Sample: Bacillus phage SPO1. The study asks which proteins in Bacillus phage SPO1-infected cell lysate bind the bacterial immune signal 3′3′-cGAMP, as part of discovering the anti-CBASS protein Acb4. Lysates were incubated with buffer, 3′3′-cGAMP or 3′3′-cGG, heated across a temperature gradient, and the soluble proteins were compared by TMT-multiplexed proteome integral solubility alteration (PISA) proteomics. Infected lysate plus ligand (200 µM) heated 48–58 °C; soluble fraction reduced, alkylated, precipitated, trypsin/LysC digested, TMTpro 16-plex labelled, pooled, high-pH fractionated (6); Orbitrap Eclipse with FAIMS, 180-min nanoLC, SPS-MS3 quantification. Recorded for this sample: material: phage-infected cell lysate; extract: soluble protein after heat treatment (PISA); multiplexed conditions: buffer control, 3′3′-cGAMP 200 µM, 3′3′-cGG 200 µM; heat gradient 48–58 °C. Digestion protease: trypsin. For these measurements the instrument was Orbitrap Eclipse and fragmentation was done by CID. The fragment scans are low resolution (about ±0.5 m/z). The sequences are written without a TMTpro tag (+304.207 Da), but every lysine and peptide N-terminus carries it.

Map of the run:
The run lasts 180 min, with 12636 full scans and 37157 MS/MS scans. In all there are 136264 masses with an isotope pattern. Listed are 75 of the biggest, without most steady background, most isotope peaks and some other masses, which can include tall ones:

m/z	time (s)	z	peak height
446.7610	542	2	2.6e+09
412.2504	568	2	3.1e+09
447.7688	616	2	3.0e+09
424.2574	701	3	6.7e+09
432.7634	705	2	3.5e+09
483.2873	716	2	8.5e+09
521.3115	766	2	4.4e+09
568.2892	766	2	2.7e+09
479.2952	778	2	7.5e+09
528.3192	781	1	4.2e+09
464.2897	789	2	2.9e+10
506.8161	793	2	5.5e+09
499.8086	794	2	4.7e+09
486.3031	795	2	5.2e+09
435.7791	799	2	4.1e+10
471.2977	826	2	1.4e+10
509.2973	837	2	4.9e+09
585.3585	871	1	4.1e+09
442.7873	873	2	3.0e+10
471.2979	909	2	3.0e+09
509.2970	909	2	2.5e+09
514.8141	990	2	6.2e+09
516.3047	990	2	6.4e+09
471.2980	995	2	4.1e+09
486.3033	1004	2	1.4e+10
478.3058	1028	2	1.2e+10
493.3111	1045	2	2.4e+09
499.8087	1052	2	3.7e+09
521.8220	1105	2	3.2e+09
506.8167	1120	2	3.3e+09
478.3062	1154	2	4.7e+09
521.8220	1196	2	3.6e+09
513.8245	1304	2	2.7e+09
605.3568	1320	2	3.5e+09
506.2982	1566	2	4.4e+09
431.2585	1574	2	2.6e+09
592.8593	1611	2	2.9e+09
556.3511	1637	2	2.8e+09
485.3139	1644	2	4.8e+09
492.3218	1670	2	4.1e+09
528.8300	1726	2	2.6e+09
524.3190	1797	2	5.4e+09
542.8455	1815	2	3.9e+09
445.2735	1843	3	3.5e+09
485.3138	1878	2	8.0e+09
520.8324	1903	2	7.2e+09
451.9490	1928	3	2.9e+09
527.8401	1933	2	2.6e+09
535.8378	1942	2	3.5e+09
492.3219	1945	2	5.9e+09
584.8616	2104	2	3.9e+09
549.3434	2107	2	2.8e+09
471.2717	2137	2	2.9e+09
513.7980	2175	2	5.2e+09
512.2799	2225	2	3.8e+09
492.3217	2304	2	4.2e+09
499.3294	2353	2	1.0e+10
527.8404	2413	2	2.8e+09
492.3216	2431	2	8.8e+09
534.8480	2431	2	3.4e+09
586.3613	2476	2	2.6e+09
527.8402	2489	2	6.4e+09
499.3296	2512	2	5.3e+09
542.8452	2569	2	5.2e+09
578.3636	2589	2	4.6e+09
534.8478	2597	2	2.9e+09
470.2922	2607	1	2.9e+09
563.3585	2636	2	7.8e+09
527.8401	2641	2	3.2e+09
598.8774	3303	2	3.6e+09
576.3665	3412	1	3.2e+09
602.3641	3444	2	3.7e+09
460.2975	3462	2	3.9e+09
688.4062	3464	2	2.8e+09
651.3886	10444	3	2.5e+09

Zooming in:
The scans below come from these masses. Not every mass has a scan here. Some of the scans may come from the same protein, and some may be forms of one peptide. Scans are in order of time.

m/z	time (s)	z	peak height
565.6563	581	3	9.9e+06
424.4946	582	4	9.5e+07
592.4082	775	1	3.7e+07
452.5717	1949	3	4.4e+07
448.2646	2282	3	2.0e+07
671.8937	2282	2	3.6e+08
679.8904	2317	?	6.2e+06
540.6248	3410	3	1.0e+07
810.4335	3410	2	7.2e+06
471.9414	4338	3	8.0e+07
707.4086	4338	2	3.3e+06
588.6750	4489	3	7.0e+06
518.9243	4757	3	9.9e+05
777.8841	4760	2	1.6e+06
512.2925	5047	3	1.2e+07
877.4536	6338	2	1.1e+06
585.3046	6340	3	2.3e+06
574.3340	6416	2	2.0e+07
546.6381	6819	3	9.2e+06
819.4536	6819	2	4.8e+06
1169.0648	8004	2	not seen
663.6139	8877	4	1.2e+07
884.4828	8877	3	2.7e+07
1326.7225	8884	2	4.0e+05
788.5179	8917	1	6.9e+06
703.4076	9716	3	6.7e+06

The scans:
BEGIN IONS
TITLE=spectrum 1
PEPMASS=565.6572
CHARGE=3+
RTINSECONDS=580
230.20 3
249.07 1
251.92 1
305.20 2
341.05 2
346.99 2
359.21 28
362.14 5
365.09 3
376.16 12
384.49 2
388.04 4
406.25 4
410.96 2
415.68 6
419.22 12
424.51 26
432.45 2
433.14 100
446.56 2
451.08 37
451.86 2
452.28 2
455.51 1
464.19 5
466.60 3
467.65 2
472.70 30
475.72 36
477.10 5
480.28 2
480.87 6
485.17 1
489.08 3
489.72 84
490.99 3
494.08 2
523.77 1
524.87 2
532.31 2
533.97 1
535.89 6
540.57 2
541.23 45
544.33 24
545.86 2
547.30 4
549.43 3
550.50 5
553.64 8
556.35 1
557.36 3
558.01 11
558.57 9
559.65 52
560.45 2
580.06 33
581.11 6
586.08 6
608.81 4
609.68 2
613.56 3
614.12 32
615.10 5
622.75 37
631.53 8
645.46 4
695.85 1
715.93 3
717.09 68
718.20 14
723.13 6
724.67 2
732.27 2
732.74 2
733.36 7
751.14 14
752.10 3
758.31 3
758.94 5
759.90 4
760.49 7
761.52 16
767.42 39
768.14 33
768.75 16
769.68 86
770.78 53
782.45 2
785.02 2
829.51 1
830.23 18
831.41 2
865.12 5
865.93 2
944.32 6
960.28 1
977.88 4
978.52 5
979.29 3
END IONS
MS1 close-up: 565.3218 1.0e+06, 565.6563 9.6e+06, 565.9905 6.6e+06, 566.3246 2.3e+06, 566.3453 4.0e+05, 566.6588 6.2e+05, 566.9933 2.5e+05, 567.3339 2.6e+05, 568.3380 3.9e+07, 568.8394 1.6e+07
Peaks accounted for: 451.08 y1, 580.06 y2, 717.09 y3, 359.21 y3 2+, 830.23 y4, 944.32 y5, 472.70 y5 2+, 541.23 y6 2+, 477.10 b2, 614.12 b3, 751.14 b4, 376.16 b4 2+, 865.12 b5, 433.14 b5 2+, 489.72 b6 2+, 558.01 b7 2+, 622.75 b8 2+, 586.08 a3, 559.65 precursor-H2O 3+, 581.11 y2 isotope, 615.10 b3 isotope, 718.20 y3 isotope, 752.10 b4 isotope, 831.41 y4 isotope, 865.93 b5 isotope
Interpretation: TAHHNIHEK
Certainty: 99%
Runners-up: -

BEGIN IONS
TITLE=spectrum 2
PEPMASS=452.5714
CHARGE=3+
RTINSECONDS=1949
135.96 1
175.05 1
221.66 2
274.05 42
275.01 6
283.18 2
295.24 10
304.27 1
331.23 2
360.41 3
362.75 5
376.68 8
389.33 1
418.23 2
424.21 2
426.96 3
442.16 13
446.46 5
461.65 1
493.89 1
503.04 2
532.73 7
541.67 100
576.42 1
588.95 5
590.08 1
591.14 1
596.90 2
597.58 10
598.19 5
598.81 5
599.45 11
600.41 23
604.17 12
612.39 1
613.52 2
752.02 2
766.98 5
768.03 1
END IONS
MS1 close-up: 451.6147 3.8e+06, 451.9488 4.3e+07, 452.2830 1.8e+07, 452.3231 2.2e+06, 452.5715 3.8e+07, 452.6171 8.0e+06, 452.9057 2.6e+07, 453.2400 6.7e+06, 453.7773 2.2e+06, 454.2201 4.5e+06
Peaks accounted for: 274.05 y2, 503.04 y4, 604.17 y5, 442.16 b1, 295.24 b2 2+, 376.68 b3 2+, 426.96 b4 2+, 541.67 b6 2+, 418.23 b4-H2O 2+, 532.73 b6-H2O 2+, 446.46 precursor-H2O 3+
Interpretation: HFYTNDVR
Certainty: 99%
Runners-up: -

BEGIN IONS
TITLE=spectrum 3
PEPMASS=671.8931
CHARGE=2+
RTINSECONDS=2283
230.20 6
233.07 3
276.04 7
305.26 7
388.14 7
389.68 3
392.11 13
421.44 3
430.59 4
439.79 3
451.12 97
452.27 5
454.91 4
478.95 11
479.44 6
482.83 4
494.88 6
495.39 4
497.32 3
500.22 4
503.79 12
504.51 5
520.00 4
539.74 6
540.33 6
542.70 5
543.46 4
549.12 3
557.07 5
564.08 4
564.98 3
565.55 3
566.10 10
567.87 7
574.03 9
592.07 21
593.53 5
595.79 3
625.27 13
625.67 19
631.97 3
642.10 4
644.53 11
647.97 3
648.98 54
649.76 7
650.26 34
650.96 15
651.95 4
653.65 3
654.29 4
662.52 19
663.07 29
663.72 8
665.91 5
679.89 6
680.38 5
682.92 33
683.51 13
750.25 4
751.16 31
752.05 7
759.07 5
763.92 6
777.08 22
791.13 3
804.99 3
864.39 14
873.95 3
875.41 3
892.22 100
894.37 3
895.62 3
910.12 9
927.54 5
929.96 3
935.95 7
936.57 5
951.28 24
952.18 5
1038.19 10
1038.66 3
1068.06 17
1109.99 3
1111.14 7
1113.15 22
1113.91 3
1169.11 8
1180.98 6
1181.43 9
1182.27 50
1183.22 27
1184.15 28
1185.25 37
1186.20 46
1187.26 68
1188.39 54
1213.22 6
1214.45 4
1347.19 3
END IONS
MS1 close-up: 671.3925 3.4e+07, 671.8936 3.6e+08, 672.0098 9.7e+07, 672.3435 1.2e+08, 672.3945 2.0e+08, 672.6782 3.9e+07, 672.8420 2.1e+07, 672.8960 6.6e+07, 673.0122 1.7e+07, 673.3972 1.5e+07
Peaks accounted for: 566.10 y2, 751.16 y4, 864.39 y5, 951.28 y6, 392.11 b1, 478.95 b2, 592.07 b3, 777.08 b5, 892.22 b6, 549.12 y2-NH3, 574.03 b3-H2O, 564.08 a3, 451.12 y1 or a2, 662.52 precursor-H2O 2+, 752.05 y4 isotope, 952.18 y6 isotope
Interpretation: SSIANDK
Certainty: 99%
Runners-up: -

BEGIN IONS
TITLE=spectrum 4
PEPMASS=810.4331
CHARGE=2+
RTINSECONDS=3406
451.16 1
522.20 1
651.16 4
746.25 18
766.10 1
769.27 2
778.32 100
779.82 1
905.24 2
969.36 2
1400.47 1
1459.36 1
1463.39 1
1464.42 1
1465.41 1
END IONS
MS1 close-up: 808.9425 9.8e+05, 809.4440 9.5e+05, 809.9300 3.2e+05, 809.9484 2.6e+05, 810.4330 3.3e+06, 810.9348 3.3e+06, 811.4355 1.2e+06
Peaks accounted for: 451.16 y1, 522.20 y2, 651.16 y3, 969.36 b6
Interpretation: M[Oxidation]M[Oxidation]AAIDEAK
Certainty: 90%
Runners-up: -

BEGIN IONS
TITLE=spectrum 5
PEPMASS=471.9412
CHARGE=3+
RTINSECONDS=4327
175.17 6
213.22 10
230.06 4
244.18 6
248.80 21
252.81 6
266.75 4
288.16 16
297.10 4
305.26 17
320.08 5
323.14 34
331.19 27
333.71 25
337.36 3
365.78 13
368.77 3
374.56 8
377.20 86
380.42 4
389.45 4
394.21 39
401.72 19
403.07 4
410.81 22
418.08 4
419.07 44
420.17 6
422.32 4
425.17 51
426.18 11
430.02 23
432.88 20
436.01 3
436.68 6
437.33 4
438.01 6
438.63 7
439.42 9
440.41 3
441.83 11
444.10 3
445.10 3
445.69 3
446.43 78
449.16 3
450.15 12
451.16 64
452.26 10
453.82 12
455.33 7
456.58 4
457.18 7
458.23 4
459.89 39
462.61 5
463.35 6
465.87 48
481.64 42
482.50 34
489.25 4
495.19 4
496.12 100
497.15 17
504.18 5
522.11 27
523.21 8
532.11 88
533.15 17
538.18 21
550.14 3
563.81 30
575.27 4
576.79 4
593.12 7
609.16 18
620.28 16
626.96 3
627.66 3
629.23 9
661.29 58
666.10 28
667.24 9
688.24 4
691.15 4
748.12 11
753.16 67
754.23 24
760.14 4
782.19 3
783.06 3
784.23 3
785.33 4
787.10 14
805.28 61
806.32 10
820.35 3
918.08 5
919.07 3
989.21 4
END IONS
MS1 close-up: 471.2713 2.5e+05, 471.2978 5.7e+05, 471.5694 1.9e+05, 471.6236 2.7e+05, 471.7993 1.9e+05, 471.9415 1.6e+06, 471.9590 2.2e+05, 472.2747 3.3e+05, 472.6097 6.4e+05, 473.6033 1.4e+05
Peaks accounted for: 288.16 y2, 425.17 y3, 213.22 y3 2+, 496.12 y4, 609.16 y5, 305.26 y5 2+, 666.10 y6, 333.71 y6 2+, 753.16 y7, 377.20 y7 2+, 441.83 y8 2+, 419.07 b1, 532.11 b2, 661.29 b3, 748.12 b4, 805.28 b5, 459.89 b6 2+, 563.81 b8 2+, 620.28 b9 2+, 394.21 b5-H2O 2+, 504.18 a2, 465.87 precursor-H2O 3+, 420.17 b1 isotope, 426.18 y3 isotope, 497.15 y4 isotope, 533.15 b2 isotope, 667.24 y6 isotope, 754.23 y7 isotope, 806.32 b5 isotope
Interpretation: NIESGIAHIR
Certainty: 99%
Runners-up: -

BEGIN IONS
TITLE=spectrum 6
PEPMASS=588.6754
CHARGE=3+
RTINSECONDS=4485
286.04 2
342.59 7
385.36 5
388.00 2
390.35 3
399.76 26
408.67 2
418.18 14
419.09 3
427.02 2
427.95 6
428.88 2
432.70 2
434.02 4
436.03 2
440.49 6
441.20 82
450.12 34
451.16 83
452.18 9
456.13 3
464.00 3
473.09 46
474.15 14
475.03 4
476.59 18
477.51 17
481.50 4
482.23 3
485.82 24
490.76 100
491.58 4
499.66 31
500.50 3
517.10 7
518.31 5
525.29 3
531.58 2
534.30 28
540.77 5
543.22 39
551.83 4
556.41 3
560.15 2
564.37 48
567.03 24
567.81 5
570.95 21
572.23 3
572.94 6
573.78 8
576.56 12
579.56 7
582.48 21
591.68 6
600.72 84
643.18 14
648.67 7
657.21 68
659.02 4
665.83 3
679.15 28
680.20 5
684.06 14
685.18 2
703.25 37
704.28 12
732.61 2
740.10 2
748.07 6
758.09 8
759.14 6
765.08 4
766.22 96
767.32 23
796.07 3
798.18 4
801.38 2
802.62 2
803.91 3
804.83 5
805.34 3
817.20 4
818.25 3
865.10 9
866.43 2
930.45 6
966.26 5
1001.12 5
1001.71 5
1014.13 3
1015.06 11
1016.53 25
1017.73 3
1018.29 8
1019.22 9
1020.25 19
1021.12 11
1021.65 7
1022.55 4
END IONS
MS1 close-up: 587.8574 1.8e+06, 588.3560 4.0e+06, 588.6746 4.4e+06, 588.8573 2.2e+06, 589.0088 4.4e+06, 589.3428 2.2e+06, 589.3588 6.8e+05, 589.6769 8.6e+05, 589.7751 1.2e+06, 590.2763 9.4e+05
Peaks accounted for: 451.16 y1, 564.37 y2, 679.15 y3, 766.22 y4, 570.95 b2, 684.06 b3, 798.18 b4, 399.76 b4 2+, 450.12 b5 2+, 499.66 b6 2+, 600.72 b8 2+, 657.21 b9 2+, 441.20 b5-H2O 2+, 490.76 b6-H2O 2+, 534.30 b7-H2O 2+, 543.22 b7 2+ or a2, 582.48 precursor-H2O 3+, 452.18 y1 isotope, 680.20 y3 isotope, 685.18 b3 isotope, 767.32 y4 isotope
Interpretation: EHINTVSDLK
Certainty: 99%
Runners-up: -

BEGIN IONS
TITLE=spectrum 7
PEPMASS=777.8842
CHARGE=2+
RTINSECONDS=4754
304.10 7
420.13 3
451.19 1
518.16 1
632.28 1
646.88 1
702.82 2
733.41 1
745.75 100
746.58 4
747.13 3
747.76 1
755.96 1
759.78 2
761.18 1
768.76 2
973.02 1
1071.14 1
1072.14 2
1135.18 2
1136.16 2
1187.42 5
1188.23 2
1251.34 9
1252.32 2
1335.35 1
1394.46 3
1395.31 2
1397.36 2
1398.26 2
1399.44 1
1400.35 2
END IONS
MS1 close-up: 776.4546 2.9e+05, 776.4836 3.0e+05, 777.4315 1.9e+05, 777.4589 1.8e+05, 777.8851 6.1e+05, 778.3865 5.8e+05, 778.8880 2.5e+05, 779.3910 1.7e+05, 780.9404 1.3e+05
Peaks accounted for: 304.10 y2, 1135.18 y9, 420.13 b1, 1251.34 b8, 768.76 precursor-H2O 2+, 1136.16 y9 isotope, 1252.32 b8 isotope
Interpretation: DVLEM[Oxidation]EVDER
Certainty: 90%
Runners-up: -

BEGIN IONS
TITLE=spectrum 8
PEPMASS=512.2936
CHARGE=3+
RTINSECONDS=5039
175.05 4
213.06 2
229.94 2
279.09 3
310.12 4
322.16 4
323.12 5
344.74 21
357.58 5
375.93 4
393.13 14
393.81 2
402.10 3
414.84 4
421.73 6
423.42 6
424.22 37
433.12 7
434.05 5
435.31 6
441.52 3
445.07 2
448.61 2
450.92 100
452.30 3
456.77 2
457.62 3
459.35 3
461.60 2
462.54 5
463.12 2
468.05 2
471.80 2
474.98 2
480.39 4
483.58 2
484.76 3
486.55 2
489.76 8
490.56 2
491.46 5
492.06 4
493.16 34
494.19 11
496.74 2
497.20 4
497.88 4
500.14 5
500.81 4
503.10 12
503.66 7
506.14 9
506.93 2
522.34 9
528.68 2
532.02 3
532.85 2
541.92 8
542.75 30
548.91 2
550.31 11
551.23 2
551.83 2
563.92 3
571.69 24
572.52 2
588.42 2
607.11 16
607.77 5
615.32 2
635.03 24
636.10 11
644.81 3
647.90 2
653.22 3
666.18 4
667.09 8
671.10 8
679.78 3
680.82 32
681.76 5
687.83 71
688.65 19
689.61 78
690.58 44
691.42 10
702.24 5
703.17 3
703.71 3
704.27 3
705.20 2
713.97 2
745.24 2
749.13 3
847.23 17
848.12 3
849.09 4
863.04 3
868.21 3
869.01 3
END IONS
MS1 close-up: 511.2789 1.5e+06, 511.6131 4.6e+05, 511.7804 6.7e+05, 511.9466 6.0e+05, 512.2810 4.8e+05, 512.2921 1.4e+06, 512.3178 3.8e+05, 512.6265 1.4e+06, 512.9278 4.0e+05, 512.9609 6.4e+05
Peaks accounted for: 175.05 y1, 322.16 y2, 393.13 y3, 522.34 y4, 635.03 y5, 847.23 y7, 424.22 y7 2+, 433.12 b2, 344.74 b4 2+, 450.92 b6 2+, 571.69 b8 2+, 607.11 b9 2+, 680.82 b10 2+, 542.75 y9-H2O 2+, 636.10 y5 isotope, 848.12 y7 isotope
Interpretation: GAVRPDIEAFR
Certainty: 99%
Runners-up: -

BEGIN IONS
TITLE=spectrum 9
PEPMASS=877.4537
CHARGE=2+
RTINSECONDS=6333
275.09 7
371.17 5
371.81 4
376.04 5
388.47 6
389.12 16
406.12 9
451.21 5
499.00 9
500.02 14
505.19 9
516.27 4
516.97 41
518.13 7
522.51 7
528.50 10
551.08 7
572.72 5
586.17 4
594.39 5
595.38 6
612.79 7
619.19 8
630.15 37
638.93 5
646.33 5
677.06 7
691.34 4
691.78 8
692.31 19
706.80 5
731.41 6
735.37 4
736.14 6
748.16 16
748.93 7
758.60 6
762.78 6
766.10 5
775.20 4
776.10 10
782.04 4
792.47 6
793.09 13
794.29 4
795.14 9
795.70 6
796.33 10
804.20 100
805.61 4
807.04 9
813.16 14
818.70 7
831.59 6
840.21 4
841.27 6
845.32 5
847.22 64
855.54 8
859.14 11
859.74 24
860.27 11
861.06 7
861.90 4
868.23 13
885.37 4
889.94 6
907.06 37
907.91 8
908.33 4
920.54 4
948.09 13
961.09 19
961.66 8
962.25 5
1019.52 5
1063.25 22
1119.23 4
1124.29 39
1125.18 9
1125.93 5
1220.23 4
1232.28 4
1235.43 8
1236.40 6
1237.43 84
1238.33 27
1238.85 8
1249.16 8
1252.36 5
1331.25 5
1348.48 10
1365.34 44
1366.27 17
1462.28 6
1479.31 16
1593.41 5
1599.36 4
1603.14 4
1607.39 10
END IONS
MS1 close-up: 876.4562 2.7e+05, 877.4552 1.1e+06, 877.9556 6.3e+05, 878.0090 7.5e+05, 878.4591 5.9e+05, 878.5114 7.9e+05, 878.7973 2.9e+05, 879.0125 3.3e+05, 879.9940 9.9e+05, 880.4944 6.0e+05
Peaks accounted for: 389.12 y3, 516.97 y4, 630.15 y5, 793.09 y6, 907.06 y7, 406.12 b1, 505.19 b2, 677.06 b4, 748.16 b5, 847.22 b6, 961.09 b7, 1124.29 b8, 1237.43 b9, 1365.34 b10, 1479.31 b11, 1607.39 b12, 371.81 y3-NH3, 499.00 y4-H2O, 500.02 y4-NH3, 776.10 y6-NH3, 1232.28 y11-NH3, 1348.48 y12 or b10-NH3, 868.23 precursor-H2O 2+, 518.13 y4 isotope, 794.29 y6 isotope, 907.91 y7 isotope, 1125.18 b8 isotope, 1238.33 b9 isotope, 1366.27 b10 isotope
Interpretation: TVGDAVNYIQNQQ
Certainty: 99%
Runners-up: -

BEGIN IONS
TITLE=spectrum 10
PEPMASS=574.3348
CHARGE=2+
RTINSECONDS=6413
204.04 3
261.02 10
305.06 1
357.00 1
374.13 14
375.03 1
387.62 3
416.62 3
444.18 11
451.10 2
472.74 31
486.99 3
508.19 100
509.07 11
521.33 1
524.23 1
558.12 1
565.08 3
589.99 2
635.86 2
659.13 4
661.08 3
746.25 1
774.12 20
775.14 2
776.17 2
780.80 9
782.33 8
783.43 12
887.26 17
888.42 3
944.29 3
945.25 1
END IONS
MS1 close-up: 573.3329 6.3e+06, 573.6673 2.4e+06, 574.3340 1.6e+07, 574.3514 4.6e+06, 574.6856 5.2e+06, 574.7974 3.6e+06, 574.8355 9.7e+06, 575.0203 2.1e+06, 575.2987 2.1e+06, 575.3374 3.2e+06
Peaks accounted for: 204.04 y2, 261.02 y3, 374.13 y4, 486.99 y5, 661.08 b4, 774.12 b5, 887.26 b6, 944.29 b7, 565.08 precursor-H2O 2+, 375.03 y4 isotope, 775.14 b5 isotope, 888.42 b6 isotope, 945.25 b7 isotope
Interpretation: DAVAIIGAN
Certainty: 99%
Runners-up: -

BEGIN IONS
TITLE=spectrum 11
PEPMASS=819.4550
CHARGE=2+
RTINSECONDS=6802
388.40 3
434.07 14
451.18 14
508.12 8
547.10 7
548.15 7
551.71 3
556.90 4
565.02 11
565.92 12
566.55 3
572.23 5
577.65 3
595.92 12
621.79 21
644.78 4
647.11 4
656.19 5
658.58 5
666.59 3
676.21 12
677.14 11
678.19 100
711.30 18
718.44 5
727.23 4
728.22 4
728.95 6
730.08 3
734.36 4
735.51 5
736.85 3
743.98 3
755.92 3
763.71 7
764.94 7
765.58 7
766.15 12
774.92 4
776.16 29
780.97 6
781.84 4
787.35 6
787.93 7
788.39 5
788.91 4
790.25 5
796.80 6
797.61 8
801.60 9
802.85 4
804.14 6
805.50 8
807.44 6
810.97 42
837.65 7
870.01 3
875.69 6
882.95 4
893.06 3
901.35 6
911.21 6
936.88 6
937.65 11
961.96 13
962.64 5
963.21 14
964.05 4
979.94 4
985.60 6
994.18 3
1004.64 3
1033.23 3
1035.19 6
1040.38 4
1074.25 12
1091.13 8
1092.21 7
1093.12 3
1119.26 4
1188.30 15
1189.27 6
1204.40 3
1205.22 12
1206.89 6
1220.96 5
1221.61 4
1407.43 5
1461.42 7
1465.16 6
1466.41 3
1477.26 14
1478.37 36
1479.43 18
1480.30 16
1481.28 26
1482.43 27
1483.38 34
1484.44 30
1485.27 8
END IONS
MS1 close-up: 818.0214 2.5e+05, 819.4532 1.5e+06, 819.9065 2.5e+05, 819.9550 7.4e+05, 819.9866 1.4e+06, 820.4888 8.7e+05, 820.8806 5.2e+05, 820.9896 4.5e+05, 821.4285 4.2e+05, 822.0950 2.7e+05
Peaks accounted for: 451.18 y1, 565.02 y2, 1204.40 y7, 434.07 b1, 676.21 b3, 711.30 y3-NH3
Interpretation: ELESFYNK
Certainty: 90%
Runners-up: -

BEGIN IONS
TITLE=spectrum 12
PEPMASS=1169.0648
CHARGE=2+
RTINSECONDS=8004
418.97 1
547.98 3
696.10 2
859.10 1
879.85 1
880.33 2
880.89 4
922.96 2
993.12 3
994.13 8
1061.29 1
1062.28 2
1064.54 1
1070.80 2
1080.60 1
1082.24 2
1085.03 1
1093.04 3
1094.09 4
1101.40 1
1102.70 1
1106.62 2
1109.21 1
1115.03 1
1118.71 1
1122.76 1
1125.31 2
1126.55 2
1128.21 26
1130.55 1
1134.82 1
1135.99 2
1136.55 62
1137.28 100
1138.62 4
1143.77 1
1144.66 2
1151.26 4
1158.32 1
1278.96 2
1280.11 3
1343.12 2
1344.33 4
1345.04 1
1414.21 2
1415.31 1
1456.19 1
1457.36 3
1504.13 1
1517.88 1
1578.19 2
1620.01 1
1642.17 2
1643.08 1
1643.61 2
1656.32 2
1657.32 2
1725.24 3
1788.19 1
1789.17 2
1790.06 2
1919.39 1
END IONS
Peaks accounted for: -
Interpretation: NEFGQLGESFNEM[Oxidation]SASLR picked at isotope +1
Certainty: 30%
Runners-up: -

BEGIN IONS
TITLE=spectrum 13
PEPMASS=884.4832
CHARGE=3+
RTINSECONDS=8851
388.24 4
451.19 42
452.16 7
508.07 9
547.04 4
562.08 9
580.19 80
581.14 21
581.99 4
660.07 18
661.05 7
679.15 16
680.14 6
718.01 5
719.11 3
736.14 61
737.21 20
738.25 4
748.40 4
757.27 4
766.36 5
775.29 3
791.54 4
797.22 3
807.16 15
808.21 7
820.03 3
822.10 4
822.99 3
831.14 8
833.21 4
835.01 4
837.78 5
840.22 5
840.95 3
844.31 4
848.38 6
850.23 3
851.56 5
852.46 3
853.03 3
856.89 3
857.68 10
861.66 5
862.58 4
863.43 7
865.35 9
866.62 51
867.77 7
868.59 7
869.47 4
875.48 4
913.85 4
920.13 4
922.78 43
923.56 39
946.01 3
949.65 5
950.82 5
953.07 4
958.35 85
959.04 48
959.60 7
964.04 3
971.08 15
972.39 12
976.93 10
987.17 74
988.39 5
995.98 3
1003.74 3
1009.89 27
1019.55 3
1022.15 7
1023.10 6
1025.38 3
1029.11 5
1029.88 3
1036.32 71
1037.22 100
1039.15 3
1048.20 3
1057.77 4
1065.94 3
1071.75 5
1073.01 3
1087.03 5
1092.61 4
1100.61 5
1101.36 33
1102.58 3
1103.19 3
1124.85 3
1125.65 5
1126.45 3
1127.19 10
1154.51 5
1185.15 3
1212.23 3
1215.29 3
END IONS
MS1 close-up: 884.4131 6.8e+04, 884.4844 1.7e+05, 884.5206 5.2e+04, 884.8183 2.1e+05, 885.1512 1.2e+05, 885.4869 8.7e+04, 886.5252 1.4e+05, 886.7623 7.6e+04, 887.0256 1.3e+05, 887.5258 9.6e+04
Peaks accounted for: 451.19 y1, 580.19 y2, 679.15 y3, 736.14 y4, 807.16 y5, 547.04 b2, 660.07 b3, 866.62 b13 2+, 922.78 b14 2+, 958.35 b15 2+, 987.17 b16 2+, 1036.32 b17 2+, 1101.36 b18 2+, 562.08 y2-H2O, 857.68 b13-H2O 2+ or b13-NH3 2+, 452.16 y1 isotope, 581.14 y2 isotope, 661.05 b3 isotope, 680.14 y3 isotope, 737.21 y4 isotope, 808.21 y5 isotope
Interpretation: QNLPTIDQTSEEALAGVEK
Certainty: 99%
Runners-up: -

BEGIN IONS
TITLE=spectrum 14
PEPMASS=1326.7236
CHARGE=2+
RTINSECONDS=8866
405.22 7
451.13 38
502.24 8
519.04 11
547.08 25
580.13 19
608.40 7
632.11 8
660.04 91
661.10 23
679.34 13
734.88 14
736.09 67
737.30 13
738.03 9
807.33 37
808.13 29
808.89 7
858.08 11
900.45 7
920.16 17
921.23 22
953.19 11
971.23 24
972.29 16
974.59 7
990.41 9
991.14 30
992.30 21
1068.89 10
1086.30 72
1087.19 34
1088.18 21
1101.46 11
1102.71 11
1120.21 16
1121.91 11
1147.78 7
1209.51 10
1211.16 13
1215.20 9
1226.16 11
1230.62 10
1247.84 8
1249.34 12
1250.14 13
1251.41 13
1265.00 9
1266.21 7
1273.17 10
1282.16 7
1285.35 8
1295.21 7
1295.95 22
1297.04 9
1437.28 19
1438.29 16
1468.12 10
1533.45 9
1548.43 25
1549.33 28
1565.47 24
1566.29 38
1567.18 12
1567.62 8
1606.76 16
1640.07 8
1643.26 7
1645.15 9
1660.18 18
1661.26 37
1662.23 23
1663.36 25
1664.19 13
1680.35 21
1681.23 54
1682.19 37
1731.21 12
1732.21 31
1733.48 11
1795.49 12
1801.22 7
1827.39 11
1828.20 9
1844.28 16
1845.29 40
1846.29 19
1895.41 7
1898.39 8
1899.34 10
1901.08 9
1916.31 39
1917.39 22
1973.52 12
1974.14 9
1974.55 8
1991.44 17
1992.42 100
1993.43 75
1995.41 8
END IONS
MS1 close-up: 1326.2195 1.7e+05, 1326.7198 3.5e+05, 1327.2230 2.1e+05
Peaks accounted for: 451.13 y1, 580.13 y2, 679.34 y3, 736.09 y4, 807.33 y5, 920.16 y6, 1249.34 y9, 1565.47 y12, 547.08 b2, 660.04 b3, 971.23 b6, 1086.30 b7, 974.59 y7-NH3, 405.22 a1, 519.04 a2, 632.11 a3, 661.10 b3 isotope, 972.29 b6 isotope, 1087.19 b7 isotope
Interpretation: QNLPTIDQTSEEALAGVEK picked at isotope +1
Certainty: 98%
Runners-up: -

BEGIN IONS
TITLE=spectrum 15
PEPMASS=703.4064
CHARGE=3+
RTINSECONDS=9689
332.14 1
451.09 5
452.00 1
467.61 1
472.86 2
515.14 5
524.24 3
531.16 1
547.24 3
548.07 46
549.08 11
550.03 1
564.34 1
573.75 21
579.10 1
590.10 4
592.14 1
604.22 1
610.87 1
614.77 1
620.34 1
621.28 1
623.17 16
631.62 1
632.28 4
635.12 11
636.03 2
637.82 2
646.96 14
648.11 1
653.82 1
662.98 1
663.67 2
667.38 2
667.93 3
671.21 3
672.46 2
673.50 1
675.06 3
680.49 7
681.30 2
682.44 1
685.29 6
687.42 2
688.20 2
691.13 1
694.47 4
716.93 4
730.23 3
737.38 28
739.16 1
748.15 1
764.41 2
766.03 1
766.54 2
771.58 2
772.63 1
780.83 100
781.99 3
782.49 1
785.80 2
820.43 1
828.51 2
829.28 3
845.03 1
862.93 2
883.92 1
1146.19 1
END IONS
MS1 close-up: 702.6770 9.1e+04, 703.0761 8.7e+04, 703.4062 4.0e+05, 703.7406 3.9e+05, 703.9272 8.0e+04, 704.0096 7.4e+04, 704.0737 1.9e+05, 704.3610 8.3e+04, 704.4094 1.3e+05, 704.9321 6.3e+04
Peaks accounted for: 451.09 y1, 548.07 y2, 635.12 y3, 524.24 b7 2+, 573.75 b8 2+, 623.17 b9 2+, 737.38 b11 2+, 780.83 b12 2+, 829.28 b13 2+, 730.23 y4-H2O, 515.14 b7-H2O 2+, 547.24 a3, 452.00 y1 isotope, 549.08 y2 isotope, 636.03 y3 isotope
Interpretation: NGVEETLVVDLSPK
Certainty: 99%
Runners-up: -

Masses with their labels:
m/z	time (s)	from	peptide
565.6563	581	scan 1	TAHHNIHEK
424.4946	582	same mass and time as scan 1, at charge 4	TAHHNIHEK
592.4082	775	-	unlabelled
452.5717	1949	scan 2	HFYTNDVR
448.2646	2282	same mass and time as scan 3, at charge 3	SSIANDK
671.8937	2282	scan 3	SSIANDK
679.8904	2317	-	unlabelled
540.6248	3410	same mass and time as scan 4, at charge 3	M[Oxidation]M[Oxidation]AAIDEAK
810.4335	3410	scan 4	M[Oxidation]M[Oxidation]AAIDEAK
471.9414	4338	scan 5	NIESGIAHIR
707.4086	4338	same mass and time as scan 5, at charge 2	NIESGIAHIR
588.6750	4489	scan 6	EHINTVSDLK
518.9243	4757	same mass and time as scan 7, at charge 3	DVLEM[Oxidation]EVDER
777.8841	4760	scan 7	DVLEM[Oxidation]EVDER
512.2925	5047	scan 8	GAVRPDIEAFR
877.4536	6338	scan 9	TVGDAVNYIQNQQ
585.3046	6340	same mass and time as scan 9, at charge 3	TVGDAVNYIQNQQ
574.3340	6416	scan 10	DAVAIIGAN
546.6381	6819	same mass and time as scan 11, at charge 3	ELESFYNK
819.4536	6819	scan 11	ELESFYNK
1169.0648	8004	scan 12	NEFGQLGESFNEM[Oxidation]SASLR picked at isotope +1 (only a guess)
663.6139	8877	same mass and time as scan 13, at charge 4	QNLPTIDQTSEEALAGVEK
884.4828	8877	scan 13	QNLPTIDQTSEEALAGVEK
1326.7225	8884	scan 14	QNLPTIDQTSEEALAGVEK picked at isotope +1
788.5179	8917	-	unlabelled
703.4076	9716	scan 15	NGVEETLVVDLSPK